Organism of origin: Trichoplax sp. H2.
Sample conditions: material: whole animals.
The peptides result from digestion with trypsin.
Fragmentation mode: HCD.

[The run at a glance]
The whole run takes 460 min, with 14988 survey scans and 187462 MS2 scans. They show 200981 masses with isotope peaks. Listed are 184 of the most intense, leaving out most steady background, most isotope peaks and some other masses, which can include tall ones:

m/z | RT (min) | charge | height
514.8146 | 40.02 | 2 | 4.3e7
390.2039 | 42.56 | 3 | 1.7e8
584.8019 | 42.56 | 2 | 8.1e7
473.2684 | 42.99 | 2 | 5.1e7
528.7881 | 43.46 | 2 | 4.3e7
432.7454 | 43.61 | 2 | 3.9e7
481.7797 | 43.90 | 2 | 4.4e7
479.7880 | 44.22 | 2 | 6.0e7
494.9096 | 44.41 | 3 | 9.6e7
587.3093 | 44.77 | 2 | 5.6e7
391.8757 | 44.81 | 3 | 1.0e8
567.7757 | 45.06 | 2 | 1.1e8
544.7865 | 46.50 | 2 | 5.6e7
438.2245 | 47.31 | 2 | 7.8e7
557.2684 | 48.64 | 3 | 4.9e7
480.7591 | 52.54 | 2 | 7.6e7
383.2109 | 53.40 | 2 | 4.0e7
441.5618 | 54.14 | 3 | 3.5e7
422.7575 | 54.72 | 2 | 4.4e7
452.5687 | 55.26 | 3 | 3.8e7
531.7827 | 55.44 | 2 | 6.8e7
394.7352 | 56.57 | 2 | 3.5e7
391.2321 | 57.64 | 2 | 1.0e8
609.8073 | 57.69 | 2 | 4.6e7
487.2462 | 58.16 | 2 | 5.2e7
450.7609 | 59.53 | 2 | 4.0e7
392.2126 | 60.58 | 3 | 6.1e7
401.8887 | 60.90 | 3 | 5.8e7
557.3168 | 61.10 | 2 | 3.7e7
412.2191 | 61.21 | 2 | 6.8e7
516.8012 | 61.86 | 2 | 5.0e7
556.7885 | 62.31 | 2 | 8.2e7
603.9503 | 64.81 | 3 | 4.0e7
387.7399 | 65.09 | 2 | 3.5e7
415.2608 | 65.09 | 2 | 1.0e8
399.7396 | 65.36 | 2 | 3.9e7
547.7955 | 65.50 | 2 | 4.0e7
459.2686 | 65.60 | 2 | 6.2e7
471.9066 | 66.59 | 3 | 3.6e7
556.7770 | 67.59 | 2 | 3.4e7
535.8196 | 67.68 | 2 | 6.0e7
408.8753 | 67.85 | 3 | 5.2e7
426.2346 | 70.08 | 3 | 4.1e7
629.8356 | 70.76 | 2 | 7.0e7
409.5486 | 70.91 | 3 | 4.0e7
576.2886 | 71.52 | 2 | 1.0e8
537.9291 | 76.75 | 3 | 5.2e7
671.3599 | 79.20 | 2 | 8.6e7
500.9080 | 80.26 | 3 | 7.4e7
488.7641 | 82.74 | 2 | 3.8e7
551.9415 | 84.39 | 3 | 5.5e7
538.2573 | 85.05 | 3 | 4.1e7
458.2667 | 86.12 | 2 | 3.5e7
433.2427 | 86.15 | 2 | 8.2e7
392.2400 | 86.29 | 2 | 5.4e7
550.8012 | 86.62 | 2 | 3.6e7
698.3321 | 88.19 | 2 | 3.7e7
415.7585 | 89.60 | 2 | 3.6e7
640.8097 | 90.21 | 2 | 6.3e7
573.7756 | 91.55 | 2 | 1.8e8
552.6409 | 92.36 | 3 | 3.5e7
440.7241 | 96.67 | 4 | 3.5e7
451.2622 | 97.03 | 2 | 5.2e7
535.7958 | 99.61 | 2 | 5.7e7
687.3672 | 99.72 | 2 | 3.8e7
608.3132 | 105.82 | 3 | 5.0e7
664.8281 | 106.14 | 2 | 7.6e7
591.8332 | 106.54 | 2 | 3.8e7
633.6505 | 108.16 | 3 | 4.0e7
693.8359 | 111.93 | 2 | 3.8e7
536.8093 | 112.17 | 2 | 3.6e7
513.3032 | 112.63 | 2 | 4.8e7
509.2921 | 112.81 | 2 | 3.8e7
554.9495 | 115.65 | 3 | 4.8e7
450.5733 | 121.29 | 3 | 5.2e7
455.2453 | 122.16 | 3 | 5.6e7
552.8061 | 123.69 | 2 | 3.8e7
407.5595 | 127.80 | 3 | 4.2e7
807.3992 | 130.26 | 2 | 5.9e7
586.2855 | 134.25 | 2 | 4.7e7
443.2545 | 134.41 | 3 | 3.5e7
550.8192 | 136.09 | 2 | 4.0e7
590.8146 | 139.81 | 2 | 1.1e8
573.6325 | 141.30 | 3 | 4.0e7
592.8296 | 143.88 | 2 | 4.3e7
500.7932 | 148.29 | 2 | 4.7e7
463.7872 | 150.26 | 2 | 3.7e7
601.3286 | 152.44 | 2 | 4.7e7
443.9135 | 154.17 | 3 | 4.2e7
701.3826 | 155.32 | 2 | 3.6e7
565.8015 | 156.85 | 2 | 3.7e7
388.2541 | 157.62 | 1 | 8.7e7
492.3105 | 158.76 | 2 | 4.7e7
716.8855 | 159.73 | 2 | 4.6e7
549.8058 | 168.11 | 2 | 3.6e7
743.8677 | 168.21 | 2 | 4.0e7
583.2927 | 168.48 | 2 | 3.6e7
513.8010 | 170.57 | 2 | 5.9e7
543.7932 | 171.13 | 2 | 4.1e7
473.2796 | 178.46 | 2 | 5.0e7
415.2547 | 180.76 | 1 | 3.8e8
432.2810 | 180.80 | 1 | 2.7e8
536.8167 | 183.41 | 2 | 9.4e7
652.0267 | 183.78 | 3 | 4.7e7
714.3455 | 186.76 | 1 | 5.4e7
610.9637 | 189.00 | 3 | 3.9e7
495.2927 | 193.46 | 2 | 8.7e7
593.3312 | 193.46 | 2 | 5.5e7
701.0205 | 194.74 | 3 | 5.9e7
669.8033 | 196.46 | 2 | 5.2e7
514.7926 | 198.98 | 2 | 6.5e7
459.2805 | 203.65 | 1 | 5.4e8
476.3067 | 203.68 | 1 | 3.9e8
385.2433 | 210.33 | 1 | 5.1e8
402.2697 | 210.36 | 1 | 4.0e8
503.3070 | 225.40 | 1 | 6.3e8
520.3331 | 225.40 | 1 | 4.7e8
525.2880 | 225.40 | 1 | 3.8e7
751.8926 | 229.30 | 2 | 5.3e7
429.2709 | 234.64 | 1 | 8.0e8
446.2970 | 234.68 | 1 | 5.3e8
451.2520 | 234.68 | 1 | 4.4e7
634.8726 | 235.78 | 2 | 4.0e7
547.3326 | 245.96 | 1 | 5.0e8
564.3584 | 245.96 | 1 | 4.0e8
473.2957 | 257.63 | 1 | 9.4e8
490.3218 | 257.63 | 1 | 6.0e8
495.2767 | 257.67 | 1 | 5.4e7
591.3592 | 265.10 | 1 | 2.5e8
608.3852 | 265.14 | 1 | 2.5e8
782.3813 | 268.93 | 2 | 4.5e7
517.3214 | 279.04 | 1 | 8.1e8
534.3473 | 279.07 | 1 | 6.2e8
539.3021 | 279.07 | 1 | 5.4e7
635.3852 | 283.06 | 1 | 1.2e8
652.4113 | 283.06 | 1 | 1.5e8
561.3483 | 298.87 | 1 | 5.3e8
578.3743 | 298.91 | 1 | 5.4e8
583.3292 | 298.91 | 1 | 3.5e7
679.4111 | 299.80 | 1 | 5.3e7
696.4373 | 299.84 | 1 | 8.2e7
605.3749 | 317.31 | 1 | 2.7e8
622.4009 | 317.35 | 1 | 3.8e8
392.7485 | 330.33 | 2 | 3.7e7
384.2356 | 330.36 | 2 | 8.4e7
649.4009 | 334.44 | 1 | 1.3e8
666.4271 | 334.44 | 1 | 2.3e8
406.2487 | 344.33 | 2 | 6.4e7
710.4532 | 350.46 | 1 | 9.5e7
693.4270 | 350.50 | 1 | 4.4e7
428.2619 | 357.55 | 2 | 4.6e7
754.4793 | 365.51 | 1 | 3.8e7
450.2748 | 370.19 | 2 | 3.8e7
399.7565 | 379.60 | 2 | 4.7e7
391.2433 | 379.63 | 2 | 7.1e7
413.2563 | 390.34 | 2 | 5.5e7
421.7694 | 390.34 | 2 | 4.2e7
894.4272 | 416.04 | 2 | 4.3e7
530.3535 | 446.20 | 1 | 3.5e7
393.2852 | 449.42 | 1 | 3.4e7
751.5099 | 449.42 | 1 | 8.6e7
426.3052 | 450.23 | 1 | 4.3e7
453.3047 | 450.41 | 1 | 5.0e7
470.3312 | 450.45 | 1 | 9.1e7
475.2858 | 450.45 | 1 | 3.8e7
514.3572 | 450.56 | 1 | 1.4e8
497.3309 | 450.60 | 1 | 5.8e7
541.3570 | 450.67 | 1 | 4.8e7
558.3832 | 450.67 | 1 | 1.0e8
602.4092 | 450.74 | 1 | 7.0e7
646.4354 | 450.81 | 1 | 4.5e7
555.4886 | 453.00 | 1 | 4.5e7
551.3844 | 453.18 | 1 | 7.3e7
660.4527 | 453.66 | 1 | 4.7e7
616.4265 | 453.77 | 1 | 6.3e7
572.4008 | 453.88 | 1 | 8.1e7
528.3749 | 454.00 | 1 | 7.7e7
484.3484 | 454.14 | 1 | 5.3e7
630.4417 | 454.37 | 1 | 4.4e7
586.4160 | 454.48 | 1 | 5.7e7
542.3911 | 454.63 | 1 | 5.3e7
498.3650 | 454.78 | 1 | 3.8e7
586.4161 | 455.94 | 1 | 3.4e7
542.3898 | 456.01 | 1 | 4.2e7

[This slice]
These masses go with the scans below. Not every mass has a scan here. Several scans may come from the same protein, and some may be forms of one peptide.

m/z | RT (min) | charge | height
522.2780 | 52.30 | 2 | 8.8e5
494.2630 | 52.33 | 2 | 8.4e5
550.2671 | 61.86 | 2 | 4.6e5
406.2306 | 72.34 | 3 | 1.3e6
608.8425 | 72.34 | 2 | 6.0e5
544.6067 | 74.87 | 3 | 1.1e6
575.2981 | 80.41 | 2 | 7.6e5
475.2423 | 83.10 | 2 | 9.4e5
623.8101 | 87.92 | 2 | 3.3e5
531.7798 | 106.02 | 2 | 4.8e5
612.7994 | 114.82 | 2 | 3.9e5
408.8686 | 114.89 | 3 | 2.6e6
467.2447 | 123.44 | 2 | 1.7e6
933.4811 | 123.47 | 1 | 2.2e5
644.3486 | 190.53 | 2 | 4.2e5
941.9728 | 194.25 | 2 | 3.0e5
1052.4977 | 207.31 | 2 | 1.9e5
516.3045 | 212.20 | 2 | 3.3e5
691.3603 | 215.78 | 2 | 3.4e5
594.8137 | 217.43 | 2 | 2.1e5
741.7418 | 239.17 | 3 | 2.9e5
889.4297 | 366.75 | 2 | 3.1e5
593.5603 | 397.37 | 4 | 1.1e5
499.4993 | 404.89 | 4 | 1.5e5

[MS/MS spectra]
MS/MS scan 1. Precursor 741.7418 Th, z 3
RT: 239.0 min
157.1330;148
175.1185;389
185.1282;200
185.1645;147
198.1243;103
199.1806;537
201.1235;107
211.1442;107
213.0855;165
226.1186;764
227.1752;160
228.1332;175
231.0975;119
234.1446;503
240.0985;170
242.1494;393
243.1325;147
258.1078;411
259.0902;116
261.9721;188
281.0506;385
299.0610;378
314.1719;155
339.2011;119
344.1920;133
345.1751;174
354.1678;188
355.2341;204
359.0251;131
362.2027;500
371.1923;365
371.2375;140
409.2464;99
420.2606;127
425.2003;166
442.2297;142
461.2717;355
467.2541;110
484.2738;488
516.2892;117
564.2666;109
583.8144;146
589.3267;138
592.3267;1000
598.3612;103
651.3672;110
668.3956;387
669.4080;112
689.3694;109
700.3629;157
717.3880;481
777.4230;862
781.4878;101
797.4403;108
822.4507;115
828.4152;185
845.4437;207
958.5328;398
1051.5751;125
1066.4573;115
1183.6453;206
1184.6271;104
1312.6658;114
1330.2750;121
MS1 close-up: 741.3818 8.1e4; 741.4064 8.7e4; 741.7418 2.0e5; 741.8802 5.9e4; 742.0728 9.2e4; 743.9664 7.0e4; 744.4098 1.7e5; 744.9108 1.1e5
What each peak is: 592.3267: y10²⁺, 226.1186: int. PQ, 199.1806: a2, 234.1446: y2, 362.2027: y3, 484.2738: b4, 717.3880: y6, 258.1078: int. QE, 958.5328: y8, 242.1494: int. IQ, 668.3956: b6, 371.1923: int. IQE, 461.2717: y4, 845.4437: y7, 1183.6453: y10, 355.2341: b3, 185.1282: int. LA, 828.4152: y7-NH3, 228.1332: int. QV, 345.1751: y3-NH3, 240.0985: int. QE-H2O, 227.1752: b2, 700.3629: y6-NH3, 314.1719: int. ELA, 157.1330: int. LA-CO, 243.1325: int. EL, 583.8144: y10-NH3²⁺, 442.2297: int. QELA, 589.3267: y5, 344.1920: y3-H2O, 231.0975: int. EE-CO, 339.2011: int. PQL, 259.0902: int. EE, 1312.6658: y11, 651.3672: b6-NH3, 467.2541: b4-NH3, 198.1243: int. PQ-CO, 781.4878: b7
Proposed peptides:
1. LIQELAIEEPQLQQQVQSK picked at isotope +1	firm, 99%

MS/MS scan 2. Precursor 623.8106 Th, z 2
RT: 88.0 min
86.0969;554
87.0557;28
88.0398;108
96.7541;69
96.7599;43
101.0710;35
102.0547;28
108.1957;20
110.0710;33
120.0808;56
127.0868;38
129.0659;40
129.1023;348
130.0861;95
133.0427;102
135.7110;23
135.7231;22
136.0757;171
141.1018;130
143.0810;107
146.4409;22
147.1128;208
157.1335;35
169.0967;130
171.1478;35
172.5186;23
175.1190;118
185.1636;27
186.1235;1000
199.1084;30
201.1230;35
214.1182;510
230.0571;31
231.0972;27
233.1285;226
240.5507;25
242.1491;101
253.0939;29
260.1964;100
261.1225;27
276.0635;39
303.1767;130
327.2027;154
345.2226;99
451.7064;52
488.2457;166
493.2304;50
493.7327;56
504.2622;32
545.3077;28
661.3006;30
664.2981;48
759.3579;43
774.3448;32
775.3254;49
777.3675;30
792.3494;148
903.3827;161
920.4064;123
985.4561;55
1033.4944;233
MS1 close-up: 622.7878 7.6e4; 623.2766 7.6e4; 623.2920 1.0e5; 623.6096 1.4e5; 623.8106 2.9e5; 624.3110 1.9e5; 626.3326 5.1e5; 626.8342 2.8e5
What each peak is: 186.1235: a2, 86.0969: Imm-L/I, 214.1182: b2, 129.1023: y1-H2O, 1033.4944: y8, 147.1128: y1, 903.3827: y7-NH3, 327.2027: b3, 792.3494: y6, 920.4064: y7, 88.0398: Imm-D, 133.0427: Imm-C(cam), 242.1491: int. IQ, 260.1964: y2, 130.0861: y1-NH3, 451.7064: y7-H2O²⁺, 775.3254: y6-NH3, 664.2981: y5, 276.0635: int. C(cam)D, 101.0710: Imm-Q, 774.3448: y6-H2O, 504.2622: y4, 87.0557: a1, 102.0547: Imm-E
Proposed peptides:
1. NVIQQC(cam)DELK	firm, 99%

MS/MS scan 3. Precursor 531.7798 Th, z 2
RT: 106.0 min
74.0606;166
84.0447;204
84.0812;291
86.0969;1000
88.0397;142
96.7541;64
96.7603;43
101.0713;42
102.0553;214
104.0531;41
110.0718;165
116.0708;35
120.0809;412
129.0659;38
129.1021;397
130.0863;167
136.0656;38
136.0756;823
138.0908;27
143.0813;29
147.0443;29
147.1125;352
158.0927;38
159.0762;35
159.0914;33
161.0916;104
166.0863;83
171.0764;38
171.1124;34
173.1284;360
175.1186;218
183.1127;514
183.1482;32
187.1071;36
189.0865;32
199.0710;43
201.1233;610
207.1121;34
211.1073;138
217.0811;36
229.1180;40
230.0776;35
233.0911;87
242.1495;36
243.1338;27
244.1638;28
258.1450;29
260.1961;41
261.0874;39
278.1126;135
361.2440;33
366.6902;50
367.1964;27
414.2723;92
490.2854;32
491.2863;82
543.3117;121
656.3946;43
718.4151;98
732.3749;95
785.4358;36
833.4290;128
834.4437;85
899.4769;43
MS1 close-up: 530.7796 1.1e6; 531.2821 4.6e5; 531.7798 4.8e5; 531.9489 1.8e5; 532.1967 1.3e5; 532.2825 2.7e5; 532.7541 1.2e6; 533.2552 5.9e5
What each peak is: 86.0969: Imm-L/I, 136.0756: Imm-Y, 129.1021: y1-H2O, 147.1125: y1, 84.0812: Imm-K-NH3, 102.0553: Imm-E, 84.0447: Imm-E-H2O, 130.0863: y1-NH3, 278.1126: b2, 543.3117: y5, 414.2723: y4, 899.4769: y8, 656.3946: y6, 260.1961: y2, 261.0874: b2-NH3, 785.4358: y7
Proposed peptides:
1. YNEIEGPLK	good, 90%

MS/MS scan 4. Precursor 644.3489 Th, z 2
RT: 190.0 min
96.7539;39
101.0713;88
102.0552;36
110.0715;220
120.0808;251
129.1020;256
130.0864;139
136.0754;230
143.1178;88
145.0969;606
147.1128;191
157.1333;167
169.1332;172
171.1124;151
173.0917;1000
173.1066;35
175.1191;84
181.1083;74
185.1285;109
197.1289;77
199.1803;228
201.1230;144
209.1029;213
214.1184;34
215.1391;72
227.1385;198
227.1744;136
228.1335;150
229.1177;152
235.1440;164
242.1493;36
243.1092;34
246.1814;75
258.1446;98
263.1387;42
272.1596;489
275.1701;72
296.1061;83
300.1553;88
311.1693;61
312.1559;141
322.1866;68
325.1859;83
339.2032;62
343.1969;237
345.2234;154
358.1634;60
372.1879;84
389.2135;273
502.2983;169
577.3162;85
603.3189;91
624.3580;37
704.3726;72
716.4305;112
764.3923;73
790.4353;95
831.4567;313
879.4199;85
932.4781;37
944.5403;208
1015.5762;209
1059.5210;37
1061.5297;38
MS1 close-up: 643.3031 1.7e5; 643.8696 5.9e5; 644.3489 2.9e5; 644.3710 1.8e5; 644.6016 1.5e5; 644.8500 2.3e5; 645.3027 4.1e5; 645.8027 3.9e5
What each peak is: 199.1803: a2, 345.2234: y3, 227.1744: b2, 603.3189: y6, 175.1191: y1, 704.3726: y7, 1061.5297: y10, 932.4781: y9, 102.0552: Imm-E
Proposed peptides:
1. LLEDITGNSLGR	good, 90%

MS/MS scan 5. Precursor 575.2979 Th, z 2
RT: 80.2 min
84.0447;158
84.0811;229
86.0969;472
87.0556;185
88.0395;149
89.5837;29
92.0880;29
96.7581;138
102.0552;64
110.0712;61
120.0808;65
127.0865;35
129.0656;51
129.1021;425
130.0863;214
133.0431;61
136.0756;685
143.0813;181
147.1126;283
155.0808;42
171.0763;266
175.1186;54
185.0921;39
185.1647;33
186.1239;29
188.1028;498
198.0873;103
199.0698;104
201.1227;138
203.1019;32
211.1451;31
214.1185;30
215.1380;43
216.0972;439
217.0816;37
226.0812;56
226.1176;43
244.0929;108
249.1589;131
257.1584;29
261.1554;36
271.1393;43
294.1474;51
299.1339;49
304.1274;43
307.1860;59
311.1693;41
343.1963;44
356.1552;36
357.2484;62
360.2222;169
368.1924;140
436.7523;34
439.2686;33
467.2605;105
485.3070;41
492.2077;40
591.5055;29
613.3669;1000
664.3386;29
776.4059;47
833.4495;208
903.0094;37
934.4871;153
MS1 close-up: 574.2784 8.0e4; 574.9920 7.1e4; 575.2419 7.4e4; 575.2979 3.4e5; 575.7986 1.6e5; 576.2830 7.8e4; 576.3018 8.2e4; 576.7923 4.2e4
What each peak is: 613.3669: y6, 136.0756: Imm-Y, 188.1028: a2, 216.0972: b2, 129.1021: y1-H2O, 147.1126: y1, 84.0811: Imm-K-NH3, 130.0863: y1-NH3, 833.4495: y8, 87.0556: a1, 360.2222: y3, 934.4871: y9, 368.1924: int. PGVN, 467.2605: int. PGVNV, 199.0698: b2-NH3, 198.0873: b2-H2O, 307.1860: y6²⁺, 299.1339: b3-H2O, 343.1963: y3-NH3, 271.1393: int. GVN, 155.0808: int. PG, 185.0921: int. TT-H2O, 356.1552: b4-H2O, 127.0865: int. PG-CO, 203.1019: int. TT, 214.1185: int. VN, 186.1239: int. VN-CO
Proposed peptides:
1. NTTGYPGVNVK	good, 85%

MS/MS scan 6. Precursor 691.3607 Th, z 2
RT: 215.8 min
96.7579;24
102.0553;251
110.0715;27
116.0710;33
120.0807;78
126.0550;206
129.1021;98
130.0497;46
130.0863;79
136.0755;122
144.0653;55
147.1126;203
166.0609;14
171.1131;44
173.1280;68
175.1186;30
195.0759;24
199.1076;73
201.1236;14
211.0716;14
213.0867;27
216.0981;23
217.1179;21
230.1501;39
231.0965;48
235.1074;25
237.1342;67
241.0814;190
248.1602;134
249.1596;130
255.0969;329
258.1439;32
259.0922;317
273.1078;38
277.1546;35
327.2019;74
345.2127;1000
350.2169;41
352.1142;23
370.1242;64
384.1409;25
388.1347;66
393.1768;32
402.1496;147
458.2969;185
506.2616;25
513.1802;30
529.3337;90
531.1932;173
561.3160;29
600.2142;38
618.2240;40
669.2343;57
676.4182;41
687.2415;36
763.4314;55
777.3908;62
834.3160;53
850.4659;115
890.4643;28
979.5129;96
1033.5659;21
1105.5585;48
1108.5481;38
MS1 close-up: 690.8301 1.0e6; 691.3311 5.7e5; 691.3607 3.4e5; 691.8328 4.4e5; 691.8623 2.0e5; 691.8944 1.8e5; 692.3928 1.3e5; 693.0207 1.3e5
What each peak is: 249.1596: a2, 136.0755: Imm-Y, 777.3908: y6, 1105.5585: y9, 277.1546: b2, 175.1186: y1, 561.3160: y4
Proposed peptides:
1. LYNTITDLC(cam)LR	good, 90%

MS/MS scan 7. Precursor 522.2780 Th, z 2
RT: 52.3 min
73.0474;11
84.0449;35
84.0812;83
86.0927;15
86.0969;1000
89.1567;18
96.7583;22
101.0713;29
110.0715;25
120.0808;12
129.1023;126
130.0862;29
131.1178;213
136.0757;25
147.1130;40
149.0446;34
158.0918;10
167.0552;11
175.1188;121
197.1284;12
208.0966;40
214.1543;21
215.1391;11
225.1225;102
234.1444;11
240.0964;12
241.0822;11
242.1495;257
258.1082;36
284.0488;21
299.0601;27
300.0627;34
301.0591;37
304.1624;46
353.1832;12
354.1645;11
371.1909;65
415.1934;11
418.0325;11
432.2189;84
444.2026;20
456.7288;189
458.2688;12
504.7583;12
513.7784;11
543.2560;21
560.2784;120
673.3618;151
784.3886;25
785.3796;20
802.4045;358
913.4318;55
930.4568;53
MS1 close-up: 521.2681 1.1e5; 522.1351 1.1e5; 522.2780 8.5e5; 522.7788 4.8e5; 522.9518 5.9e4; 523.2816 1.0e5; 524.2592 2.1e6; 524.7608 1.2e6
What each peak is: 86.0969: Imm-L/I, 802.4045: y6, 242.1495: b2, 456.7288: y7-H2O²⁺, 673.3618: y5, 175.1188: y1, 560.2784: y4, 225.1225: b2-NH3, 432.2189: y3, 371.1909: b3, 913.4318: y7-NH3, 930.4568: y7, 304.1624: y2, 258.1082: int. QE, 84.0449: Imm-E-H2O, 101.0713: Imm-Q, 784.3886: y6-H2O, 214.1543: a2, 543.2560: y4-NH3, 785.3796: y6-NH3, 353.1832: b3-H2O, 240.0964: int. QE-H2O, 415.1934: y3-NH3, 354.1645: b3-NH3, 158.0918: y1-NH3
Proposed peptides:
1. IQELQQER	firm, 99%

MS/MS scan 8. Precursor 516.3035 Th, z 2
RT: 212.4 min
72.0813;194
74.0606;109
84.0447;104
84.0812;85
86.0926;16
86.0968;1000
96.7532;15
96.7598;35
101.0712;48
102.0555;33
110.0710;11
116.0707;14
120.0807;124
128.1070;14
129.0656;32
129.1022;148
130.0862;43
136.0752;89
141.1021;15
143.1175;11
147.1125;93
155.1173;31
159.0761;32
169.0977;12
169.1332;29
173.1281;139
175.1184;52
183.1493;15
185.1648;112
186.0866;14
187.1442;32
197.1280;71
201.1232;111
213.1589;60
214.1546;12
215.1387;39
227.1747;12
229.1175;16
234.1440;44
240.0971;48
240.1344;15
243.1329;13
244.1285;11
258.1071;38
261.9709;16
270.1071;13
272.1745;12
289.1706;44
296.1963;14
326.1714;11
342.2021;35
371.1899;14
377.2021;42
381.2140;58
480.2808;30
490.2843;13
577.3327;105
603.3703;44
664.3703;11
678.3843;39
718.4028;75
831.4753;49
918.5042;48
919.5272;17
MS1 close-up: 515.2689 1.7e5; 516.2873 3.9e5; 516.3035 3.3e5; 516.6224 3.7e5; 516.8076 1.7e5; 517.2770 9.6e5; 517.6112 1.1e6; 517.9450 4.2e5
What each peak is: 86.0968: Imm-L/I, 129.1022: y1-H2O, 173.1281: a2, 201.1232: b2, 74.0606: Imm-T, 84.0447: Imm-E-H2O, 147.1125: y1, 84.0812: Imm-K-NH3, 718.4028: y6, 197.1280: int. LT-H2O, 831.4753: y7, 918.5042: y8, 603.3703: y5, 130.0862: y1-NH3, 377.2021: y3, 215.1387: int. LT, 102.0555: Imm-E, 187.1442: int. LT-CO, 229.1175: int. ID, 296.1963: b3-H2O, 490.2843: y4, 227.1747: int. LL
Proposed peptides:
1. LSIDLLTEK	firm, 99%
Further peaks fit a co-eluting peptide: VLEQLTGQTPVFSK (3+), giving 213.1589: b2, 234.1440: y2, 342.2021: b3, 381.2140: y3, 480.2808: y4, 577.3327: y5, 678.3843: y6

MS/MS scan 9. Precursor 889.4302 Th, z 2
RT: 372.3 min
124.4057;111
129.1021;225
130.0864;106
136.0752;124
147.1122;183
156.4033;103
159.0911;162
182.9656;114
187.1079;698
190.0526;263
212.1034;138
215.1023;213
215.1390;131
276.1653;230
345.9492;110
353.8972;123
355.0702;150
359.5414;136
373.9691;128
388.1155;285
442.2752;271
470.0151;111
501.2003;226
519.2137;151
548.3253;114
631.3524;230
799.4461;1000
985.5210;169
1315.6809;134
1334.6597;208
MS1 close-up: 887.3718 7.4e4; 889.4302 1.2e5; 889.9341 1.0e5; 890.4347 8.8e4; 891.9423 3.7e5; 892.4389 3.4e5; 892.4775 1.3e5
What each peak is: 799.4461: y7, 187.1079: a2, 631.3524: y5, 129.1021: y1-H2O, 215.1023: b2, 1334.6597: y11, 147.1122: y1, 985.5210: y8, 159.0911: Imm-W, 130.0864: y1-NH3
Proposed peptides:
1. DVQTSFDWPAGQWIK	good, 90%

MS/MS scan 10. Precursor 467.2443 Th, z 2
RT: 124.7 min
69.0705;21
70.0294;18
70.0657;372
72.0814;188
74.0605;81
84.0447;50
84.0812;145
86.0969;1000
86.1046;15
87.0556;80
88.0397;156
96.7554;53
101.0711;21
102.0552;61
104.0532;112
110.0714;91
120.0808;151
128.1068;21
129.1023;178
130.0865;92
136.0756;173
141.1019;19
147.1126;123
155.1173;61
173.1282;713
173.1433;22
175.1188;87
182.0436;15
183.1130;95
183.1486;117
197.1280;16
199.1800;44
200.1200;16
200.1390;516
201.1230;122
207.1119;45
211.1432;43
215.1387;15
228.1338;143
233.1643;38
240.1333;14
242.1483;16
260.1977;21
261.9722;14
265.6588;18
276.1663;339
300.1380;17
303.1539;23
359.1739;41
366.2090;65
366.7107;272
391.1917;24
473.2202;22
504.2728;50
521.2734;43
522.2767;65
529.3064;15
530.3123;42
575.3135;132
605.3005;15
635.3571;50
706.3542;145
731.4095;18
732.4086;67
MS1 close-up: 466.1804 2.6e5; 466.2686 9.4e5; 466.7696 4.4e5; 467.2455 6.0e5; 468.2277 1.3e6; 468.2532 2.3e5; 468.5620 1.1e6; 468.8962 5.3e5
What each peak is: 86.0969: Imm-L/I, 200.1390: a2, 276.1663: y2, 88.0397: Imm-D, 706.3542: y6, 228.1338: b2, 575.3135: y5, 104.0532: Imm-M, 175.1188: y1, 74.0605: Imm-T, 87.0556: a1, 504.2728: y4, 359.1739: b3, 391.1917: y3
Proposed peptides:
1. NLMALDTR	firm, 99%

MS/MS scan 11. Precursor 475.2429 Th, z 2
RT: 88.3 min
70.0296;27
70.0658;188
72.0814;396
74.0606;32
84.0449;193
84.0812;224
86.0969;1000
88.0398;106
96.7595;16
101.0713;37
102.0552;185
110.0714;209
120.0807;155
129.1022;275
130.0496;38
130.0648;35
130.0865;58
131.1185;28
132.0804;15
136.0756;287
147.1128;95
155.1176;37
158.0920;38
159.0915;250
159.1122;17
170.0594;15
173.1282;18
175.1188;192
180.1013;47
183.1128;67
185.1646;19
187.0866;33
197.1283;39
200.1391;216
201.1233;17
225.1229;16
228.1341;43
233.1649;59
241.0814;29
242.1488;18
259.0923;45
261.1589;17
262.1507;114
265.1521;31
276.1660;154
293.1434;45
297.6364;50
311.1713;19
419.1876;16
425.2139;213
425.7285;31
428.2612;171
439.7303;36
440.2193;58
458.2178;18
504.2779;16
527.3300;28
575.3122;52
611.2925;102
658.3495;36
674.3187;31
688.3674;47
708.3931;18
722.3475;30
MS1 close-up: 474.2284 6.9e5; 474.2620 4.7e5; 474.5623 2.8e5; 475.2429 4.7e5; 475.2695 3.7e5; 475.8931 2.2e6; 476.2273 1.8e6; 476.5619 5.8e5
Relative to scan 10, the neutral mass is about 16.00 Da heavier. Shared peaks include scan 10's b2, y1, y2, y4 and y5. Shifted by that mass: scan 10's y6 to 722.3475.
What each peak is: 86.0969: Imm-L/I, 200.1391: a2, 175.1188: y1, 276.1660: y2, 88.0398: Imm-D, 575.3122: y5, 228.1341: b2, 158.0920: y1-NH3, 658.3495: y6-CH4SO, 74.0606: Imm-T, 674.3187: b6, 722.3475: y6, 311.1713: b3-CH4SO, 504.2779: y4
Proposed peptides:
1. NLM(ox)ALDTR	firm, 99%

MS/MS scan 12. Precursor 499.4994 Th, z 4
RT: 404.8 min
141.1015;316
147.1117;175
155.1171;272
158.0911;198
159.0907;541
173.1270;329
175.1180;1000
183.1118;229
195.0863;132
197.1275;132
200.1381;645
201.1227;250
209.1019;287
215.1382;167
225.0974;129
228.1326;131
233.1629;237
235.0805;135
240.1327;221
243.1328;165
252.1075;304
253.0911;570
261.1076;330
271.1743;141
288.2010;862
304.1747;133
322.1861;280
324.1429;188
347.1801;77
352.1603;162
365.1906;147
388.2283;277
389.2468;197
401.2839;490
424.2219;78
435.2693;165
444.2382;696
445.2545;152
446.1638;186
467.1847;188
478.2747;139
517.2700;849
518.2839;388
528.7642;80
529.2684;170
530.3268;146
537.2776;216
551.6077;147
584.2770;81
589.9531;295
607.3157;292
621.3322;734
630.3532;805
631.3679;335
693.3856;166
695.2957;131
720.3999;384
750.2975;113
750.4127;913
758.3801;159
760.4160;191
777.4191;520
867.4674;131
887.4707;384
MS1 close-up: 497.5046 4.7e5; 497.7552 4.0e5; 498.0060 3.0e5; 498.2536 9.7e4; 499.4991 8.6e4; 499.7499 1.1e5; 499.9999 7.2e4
What each peak is: 175.1180: y1, 750.4127: y6, 288.2010: y2, 444.2382: y7²⁺, 200.1381: a2, 159.0907: Imm-W, 401.2839: y3, 887.4707: y7, 589.9531: y14³⁺, 537.2776: y8²⁺, 158.0911: y1-NH3, 467.1847: int. DHVD, 693.3856: y5, 352.1603: int. DHV, 758.3801: y12²⁺, 551.6077: y13³⁺, 530.3268: y4, 271.1743: y2-NH3, 228.1326: b2, 528.7642: y8-NH3²⁺
Proposed peptides:
1. NIDHVDDLWHGYEILR	firm, 99%

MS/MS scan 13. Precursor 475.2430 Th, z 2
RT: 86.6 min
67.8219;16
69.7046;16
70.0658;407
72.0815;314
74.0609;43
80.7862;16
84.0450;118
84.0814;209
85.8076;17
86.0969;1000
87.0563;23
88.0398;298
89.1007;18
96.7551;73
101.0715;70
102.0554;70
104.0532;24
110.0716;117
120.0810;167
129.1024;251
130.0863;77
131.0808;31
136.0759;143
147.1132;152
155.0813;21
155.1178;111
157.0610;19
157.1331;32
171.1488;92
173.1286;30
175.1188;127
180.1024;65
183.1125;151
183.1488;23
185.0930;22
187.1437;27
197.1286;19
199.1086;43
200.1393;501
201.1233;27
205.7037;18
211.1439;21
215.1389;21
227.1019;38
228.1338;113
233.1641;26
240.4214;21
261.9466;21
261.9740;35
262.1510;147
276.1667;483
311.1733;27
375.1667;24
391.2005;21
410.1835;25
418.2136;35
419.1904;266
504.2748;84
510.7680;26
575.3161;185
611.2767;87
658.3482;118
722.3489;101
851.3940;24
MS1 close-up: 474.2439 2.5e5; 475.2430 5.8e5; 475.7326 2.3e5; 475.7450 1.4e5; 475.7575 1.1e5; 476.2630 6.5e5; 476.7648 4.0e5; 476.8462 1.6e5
The same precursor as scan 11, but 2 min earlier. The peaks in common include scan 11's b2, y1, y2, y4, y5 and y6.
What each peak is: 86.0969: Imm-L/I, 200.1393: a2, 276.1667: y2, 88.0398: Imm-D, 575.3161: y5, 175.1188: y1, 658.3482: y6-CH4SO, 228.1338: b2, 722.3489: y6, 504.2748: y4, 74.0609: Imm-T, 418.2136: y7²⁺, 311.1733: b3-CH4SO, 375.1667: b3, 104.0532: Imm-M, 87.0563: a1, 391.2005: y3
Proposed peptides:
1. NLM(ox)ALDTR	firm, 99%

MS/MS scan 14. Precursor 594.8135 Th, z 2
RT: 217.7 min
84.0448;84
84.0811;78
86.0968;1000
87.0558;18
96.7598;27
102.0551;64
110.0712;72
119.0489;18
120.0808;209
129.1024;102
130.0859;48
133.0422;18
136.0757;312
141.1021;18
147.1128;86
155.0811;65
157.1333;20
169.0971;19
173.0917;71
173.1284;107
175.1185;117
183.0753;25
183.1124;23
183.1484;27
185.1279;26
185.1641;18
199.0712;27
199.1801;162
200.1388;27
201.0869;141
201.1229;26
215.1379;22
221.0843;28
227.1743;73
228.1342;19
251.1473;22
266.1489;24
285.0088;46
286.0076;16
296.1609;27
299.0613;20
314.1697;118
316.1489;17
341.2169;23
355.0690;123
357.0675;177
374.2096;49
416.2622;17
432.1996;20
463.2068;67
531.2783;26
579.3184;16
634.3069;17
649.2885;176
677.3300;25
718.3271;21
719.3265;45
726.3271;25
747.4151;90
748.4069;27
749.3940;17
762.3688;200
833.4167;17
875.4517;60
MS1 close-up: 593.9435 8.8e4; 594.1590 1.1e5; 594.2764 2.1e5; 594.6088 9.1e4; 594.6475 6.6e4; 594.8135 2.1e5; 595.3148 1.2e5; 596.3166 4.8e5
What each peak is: 86.0968: Imm-L/I, 762.3688: y5, 649.2885: y4, 199.1801: int. LL-CO, 201.0869: b2, 314.1697: b3, 175.1185: y1, 84.0448: Imm-E-H2O, 227.1743: int. LL, 173.0917: a2, 463.2068: y3, 102.0551: a1, 875.4517: y6, 296.1609: b3-H2O, 185.1279: int. AL, 183.0753: b2-H2O, 157.1333: int. AL-CO, 133.0422: Imm-C(cam)
Proposed peptides:
1. EALLLWC(cam)QR	firm, 99%

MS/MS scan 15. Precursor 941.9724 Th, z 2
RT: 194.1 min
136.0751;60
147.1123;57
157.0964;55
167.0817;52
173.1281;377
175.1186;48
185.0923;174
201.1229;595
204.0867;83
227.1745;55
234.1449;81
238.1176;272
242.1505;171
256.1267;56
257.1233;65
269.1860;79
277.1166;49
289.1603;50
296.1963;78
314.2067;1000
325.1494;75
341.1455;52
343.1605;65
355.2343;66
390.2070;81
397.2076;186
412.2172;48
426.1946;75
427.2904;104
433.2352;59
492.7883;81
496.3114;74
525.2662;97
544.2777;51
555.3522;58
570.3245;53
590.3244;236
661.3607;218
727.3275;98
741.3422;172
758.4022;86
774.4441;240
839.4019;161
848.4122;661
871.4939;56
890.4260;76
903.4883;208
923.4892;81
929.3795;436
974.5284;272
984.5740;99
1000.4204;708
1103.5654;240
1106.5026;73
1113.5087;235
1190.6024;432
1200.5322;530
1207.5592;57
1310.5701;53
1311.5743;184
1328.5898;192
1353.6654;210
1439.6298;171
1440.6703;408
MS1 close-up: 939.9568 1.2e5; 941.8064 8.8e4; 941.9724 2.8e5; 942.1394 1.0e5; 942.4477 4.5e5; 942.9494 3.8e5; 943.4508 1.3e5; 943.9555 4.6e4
What each peak is: 314.2067: b3, 1000.4204: y9, 201.1229: b2, 1200.5322: y11, 929.3795: y8, 173.1281: a2, 1113.5087: y10, 1328.5898: y12, 397.2076: y3, 1311.5743: y12-NH3, 242.1505: int. LQ, 1439.6298: y13-NH3, 427.2904: b4, 727.3275: y6, 525.2662: y4, 234.1449: y2, 296.1963: b3-H2O, 355.2343: int. LLQ, 257.1233: int. QQ, 136.0751: Imm-Y, 555.3522: b5, 147.1123: y1, 227.1745: int. LL, 1310.5701: y12-H2O
Proposed peptides:
1. SLLLQQSIASDSDQYSK	firm, 99%

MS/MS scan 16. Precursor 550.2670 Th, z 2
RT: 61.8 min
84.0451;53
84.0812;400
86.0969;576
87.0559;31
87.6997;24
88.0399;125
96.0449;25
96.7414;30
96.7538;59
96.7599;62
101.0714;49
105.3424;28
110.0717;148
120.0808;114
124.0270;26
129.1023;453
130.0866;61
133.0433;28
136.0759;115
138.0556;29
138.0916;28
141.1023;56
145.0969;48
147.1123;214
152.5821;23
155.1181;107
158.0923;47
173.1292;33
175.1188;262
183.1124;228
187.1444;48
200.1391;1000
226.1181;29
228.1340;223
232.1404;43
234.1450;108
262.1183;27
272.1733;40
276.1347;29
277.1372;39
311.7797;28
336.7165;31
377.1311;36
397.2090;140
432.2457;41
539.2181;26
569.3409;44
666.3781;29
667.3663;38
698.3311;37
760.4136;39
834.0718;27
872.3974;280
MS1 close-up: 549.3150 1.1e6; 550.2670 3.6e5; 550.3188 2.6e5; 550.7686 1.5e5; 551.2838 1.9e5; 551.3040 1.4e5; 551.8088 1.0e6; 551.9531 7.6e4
What each peak is: 200.1391: a2, 86.0969: Imm-L/I, 129.1023: y1-H2O, 84.0812: Imm-K-NH3, 872.3974: y8, 228.1340: b2, 147.1123: y1, 397.2090: y3, 88.0399: Imm-D, 136.0759: Imm-Y, 234.1450: y2, 130.0866: y1-NH3, 698.3311: y6, 377.1311: int. SSSD, 87.0559: a1
Proposed peptides:
1. NLSSSDVYSK	firm, 98%

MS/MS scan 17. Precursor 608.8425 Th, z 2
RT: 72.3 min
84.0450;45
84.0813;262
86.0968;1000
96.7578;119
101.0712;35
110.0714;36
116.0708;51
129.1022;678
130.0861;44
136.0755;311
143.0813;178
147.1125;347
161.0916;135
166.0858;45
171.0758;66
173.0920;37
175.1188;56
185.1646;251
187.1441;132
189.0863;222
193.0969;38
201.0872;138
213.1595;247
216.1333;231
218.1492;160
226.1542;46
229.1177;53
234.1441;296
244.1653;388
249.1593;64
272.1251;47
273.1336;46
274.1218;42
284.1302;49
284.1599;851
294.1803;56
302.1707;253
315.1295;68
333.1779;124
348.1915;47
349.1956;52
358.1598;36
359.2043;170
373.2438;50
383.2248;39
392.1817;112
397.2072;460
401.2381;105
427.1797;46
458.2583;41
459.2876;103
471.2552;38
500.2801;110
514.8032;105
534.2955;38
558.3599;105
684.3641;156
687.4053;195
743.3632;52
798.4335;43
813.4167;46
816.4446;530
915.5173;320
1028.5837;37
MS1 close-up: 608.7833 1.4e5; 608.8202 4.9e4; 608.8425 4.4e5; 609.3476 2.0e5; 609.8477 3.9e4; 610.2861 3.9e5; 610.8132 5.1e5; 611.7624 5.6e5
What each peak is: 86.0968: Imm-L/I, 284.1599: b3-H2O, 129.1022: y1-H2O, 816.4446: y7, 244.1653: y2, 147.1125: y1, 915.5173: y8, 84.0813: Imm-K-NH3, 302.1707: b3, 185.1646: int. LV-CO, 213.1595: int. LV, 216.1333: int. SK, 189.0863: b2, 687.4053: y6, 161.0916: a2, 401.2381: b4, 514.8032: y9²⁺, 558.3599: y5, 459.2876: y4, 171.0758: b2-H2O, 229.1177: int. VE, 373.2438: a4, 226.1542: y2-H2O, 84.0450: Imm-E-H2O, 130.0861: y1-NH3, 798.4335: y7-H2O, 458.2583: y8²⁺, 383.2248: b4-H2O, 358.1598: int. VEE
Proposed peptides:
1. STLVEEVSKPK	firm, 99%

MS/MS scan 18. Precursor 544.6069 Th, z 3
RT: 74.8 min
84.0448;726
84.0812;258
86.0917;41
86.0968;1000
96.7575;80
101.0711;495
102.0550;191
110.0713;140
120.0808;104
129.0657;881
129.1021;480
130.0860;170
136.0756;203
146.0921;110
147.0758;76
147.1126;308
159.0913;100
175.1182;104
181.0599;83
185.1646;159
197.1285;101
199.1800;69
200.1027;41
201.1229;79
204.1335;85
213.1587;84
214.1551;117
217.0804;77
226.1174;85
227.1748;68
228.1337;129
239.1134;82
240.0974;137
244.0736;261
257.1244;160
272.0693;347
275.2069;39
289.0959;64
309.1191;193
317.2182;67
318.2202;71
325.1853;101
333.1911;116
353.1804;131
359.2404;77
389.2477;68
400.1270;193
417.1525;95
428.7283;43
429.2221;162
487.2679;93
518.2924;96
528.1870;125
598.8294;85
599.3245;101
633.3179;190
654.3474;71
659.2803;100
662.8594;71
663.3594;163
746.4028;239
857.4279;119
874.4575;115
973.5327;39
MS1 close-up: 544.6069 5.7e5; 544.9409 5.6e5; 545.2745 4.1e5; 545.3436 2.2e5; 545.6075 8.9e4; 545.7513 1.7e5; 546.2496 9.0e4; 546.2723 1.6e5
What each peak is: 86.0968: Imm-L/I, 84.0448: Imm-E-H2O, 101.0711: Imm-Q, 129.1021: y1-H2O, 272.0693: b2-H2O, 147.1126: y1, 84.0812: Imm-K-NH3, 746.4028: y6, 400.1270: b3-H2O, 102.0550: a1, 633.3179: y5, 130.0860: y1-NH3, 663.3594: y11-NH3²⁺, 429.2221: y7-NH3²⁺, 528.1870: b4-H2O, 857.4279: y7-NH3, 874.4575: y7, 599.3245: y10-NH3²⁺, 659.2803: b5, 518.2924: y4, 417.1525: int. C(cam)QQ, 487.2679: y8²⁺, 598.8294: y10-H2O²⁺, 662.8594: y11-H2O²⁺, 389.2477: y3, 428.7283: y7-H2O²⁺, 275.2069: y2, 973.5327: y8
Proposed peptides:
1. EC(cam)QQIVQLDENKK	firm, 99%

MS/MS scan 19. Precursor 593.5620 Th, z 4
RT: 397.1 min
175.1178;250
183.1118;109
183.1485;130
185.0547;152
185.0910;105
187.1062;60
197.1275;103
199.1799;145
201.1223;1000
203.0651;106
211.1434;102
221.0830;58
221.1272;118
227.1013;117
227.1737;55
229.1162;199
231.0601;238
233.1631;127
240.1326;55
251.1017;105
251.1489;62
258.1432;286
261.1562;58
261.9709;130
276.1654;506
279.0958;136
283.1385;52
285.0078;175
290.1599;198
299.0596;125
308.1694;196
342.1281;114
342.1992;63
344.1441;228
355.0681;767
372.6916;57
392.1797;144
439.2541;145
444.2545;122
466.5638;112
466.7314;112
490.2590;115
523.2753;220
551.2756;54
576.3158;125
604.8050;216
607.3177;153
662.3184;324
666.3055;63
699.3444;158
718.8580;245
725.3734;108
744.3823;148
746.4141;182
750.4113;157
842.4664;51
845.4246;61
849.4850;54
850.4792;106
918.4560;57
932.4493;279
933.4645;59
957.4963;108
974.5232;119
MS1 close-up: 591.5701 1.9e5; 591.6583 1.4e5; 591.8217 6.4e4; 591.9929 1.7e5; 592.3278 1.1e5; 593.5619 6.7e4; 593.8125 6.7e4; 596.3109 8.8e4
What each peak is: 201.1223: a2, 258.1432: a3, 229.1162: b2, 308.1694: int. GIH, 746.4141: b7, 699.3444: y12²⁺, 439.2541: int. PLLD, 974.5232: b9, 342.1281: int. DPE, 466.5638: y12³⁺, 957.4963: y8, 342.1992: int. LLD, 842.4664: y7
Proposed peptides:
1. DLGIHPLLDPEDVDVVRPDEK	good, 90%
Further peaks fit a co-eluting peptide: DDLLDYISTHYTAPR (3+), giving 175.1178: y1, 231.0601: b2, 344.1441: b3, 444.2545: y4, 607.3177: y5, 845.4246: y7, 932.4493: y8

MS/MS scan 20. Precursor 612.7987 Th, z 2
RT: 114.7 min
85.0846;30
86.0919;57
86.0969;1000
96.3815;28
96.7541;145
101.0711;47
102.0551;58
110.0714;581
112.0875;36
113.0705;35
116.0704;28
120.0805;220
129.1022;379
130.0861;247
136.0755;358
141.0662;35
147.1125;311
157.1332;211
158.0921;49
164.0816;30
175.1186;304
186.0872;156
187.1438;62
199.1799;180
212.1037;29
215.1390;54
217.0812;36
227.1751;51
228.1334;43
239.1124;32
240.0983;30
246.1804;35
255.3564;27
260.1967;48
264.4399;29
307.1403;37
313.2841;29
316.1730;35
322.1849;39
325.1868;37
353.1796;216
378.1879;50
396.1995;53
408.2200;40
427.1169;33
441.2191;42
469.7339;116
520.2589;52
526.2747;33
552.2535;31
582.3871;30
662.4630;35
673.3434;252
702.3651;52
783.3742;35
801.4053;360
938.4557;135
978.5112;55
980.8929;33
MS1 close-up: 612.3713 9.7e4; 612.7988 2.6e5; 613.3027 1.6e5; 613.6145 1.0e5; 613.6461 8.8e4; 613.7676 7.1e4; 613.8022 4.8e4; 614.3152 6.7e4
What each peak is: 110.0714: Imm-H, 801.4053: y6, 175.1186: y1, 673.3434: y5, 120.0805: Imm-F, 186.0872: b2, 938.4557: y7, 469.7339: y7²⁺, 520.2589: y8²⁺, 158.0921: a2, 101.0711: Imm-Q, 322.1849: y2, 112.0875: Imm-R-NH3, 526.2747: y4, 552.2535: b5
Proposed peptides:
1. ANTHQFGFFR	firm, 99%

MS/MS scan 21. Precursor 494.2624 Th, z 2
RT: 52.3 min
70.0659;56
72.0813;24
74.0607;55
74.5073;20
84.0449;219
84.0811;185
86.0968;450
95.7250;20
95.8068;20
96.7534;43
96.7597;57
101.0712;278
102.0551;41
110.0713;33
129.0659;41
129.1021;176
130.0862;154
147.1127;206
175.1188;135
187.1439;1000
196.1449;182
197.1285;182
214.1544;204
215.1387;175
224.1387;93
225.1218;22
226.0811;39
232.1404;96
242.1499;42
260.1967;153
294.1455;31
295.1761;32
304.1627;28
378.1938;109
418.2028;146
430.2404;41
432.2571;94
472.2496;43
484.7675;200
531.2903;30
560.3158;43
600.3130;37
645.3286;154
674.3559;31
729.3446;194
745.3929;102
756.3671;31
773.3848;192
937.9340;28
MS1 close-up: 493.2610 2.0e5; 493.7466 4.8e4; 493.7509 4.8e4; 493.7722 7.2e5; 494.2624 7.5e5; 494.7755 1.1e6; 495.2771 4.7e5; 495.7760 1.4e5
What each peak is: 187.1439: a2, 86.0968: Imm-L/I, 101.0712: Imm-Q, 84.0449: Imm-E-H2O, 773.3848: y6, 197.1285: b2-H2O, 215.1387: b2, 645.3286: y5, 418.2028: y3, 175.1188: y1, 378.1938: y6-H2O²⁺, 74.0607: a1, 102.0551: Imm-E, 756.3671: y6-NH3, 531.2903: y4, 304.1627: y2
Proposed peptides:
1. TLQNINER	firm, 99%
Further peaks fit a co-eluting peptide: QIANQSIGR (2+), giving 232.1404: y2, 242.1499: b2, 432.2571: y4, 560.3158: y5, 674.3559: y6, 745.3929: y7

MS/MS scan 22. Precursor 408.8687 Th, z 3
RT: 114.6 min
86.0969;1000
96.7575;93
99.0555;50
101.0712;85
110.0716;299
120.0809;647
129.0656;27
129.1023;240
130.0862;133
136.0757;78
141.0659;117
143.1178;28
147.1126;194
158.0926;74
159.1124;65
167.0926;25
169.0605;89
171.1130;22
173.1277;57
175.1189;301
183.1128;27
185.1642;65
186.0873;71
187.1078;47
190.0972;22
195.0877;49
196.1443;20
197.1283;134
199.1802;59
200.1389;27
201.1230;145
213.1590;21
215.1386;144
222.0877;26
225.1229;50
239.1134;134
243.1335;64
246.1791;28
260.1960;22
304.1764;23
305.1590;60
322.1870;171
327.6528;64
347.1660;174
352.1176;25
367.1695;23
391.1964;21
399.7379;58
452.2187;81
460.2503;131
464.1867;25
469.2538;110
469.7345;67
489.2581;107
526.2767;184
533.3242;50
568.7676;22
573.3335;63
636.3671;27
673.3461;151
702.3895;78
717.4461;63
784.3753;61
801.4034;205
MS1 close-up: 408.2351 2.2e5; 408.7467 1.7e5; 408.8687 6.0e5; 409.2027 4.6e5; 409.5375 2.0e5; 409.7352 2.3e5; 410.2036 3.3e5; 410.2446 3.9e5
Same neutral mass as scan 20, at another charge and at about the same time. Shared peaks include scan 20's b2, y1, y2, y4, y5, y6 and y7²⁺.
What each peak is: 120.0809: Imm-F, 175.1189: y1, 110.0716: Imm-H, 801.4034: y6, 526.2767: y4, 322.1870: y2, 673.3461: y5, 469.2538: y3, 169.0605: b2-NH3, 101.0712: Imm-Q, 158.0926: a2, 186.0873: b2, 469.7345: y7²⁺, 784.3753: y6-NH3, 305.1590: y2-NH3, 367.1695: int. THQ, 304.1764: y2-H2O, 568.7676: y9-NH3²⁺
Proposed peptides:
1. ANTHQFGFFR	firm, 99%

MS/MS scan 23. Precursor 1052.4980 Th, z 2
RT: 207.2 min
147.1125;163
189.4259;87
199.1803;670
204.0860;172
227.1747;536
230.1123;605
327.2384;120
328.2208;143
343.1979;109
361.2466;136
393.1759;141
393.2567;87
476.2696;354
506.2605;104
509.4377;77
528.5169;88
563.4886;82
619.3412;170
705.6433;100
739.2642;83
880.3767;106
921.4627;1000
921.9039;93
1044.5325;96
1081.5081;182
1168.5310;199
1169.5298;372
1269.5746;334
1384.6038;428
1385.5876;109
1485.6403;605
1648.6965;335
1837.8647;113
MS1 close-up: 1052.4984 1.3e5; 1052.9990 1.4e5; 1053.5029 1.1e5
What each peak is: 921.4627: y8, 199.1803: a2, 1485.6403: y13, 230.1123: int. TQ, 227.1747: b2, 1384.6038: y12, 476.2696: y4, 1648.6965: y14, 1269.5746: y11, 1168.5310: y10, 1081.5081: y9, 619.3412: b5, 147.1125: y1, 328.2208: b3, 393.1759: int. TQY, 361.2466: y3, 343.1979: int. LTQ, 880.3767: y15-NH3²⁺, 506.2605: int. LTQY
Proposed peptides:
1. LLTQYTDTSC(cam)PSNFDTIK	firm, 99%

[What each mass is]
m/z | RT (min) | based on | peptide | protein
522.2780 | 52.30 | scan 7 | IQELQQER | Spectrin beta chain (B3SCB9)
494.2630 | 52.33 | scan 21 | TLQNINER | Spectrin beta chain (B3SCB9)
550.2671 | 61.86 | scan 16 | NLSSSDVYSK | Acylamino-acid-releasing enzyme (B3RUX4)
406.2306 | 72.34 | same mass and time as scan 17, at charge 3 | STLVEEVSKPK | Acylamino-acid-releasing enzyme (B3RUX4)
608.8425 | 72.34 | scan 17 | STLVEEVSKPK | Acylamino-acid-releasing enzyme (B3RUX4)
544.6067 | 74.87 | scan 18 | EC(cam)QQIVQLDENKK | Spectrin beta chain (B3SCB9)
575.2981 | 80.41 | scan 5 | NTTGYPGVNVK | Spectrin beta chain (B3SCB9)
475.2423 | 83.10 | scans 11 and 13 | NLM(ox)ALDTR | glutamyl aminopeptidase (B3RUZ0)
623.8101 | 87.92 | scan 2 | NVIQQC(cam)DELK | Spectrin beta chain (B3SCB9)
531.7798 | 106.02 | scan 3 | YNEIEGPLK | Spectrin beta chain (B3SCB9)
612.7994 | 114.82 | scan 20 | ANTHQFGFFR | glutamyl aminopeptidase (B3RUZ0)
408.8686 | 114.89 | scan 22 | ANTHQFGFFR | glutamyl aminopeptidase (B3RUZ0)
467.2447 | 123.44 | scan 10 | NLMALDTR | glutamyl aminopeptidase (B3RUZ0)
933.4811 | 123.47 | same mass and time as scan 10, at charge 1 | NLMALDTR | glutamyl aminopeptidase (B3RUZ0)
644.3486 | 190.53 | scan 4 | LLEDITGNSLGR | Spectrin beta chain (B3SCB9)
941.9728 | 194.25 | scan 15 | SLLLQQSIASDSDQYSK | Spectrin beta chain (B3SCB9)
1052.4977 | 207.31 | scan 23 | LLTQYTDTSC(cam)PSNFDTIK | Spectrin beta chain (B3SCB9)
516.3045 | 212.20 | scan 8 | LSIDLLTEK | Spectrin beta chain (B3SCB9)
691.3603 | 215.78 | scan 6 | LYNTITDLC(cam)LR | Spectrin beta chain (B3SCB9)
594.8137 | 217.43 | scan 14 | EALLLWC(cam)QR | Spectrin beta chain (B3SCB9)
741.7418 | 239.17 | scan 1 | LIQELAIEEPQLQQQVQSK picked at isotope +1 | Spectrin beta chain (B3SCB9)
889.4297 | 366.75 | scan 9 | DVQTSFDWPAGQWIK | glutamyl aminopeptidase (B3RUZ0)
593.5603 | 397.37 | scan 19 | DLGIHPLLDPEDVDVVRPDEK | Spectrin beta chain (B3SCB9)
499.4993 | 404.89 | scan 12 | NIDHVDDLWHGYEILR | Spectrin beta chain (B3SCB9)

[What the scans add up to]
- Scans 1, 2, 3, 4, 5, 6, 7, 8, 12, 14, 15, 18, 19, 21 and 23: 15 peptides of Spectrin beta chain (TRIADDRAFT_33212, B3SCB9, Trichoplax adhaerens). These scans cover residues 6-13, 52-63, 136-155, 203-223, 574-584, 1060-1069, 1122-1140, 1295-1312, 1315-1323, 1458-1466, 1540-1547, 1735-1751, 1759-1771 and 1834-1849 of its 3527 residues.
- Scans 9, 10, 11, 13, 20 and 22: 3 peptides of glutamyl aminopeptidase (TRIADDRAFT_63839, B3RUZ0, Trichoplax adhaerens). These scans cover residues 608-632 and 650-657 of its 671 residues.
- Scans 16 and 17: 2 peptides of Acylamino-acid-releasing enzyme (TRIADDRAFT_24080, B3RUX4, Trichoplax adhaerens). These scans cover residues 137-147 and 435-444 of its 524 residues.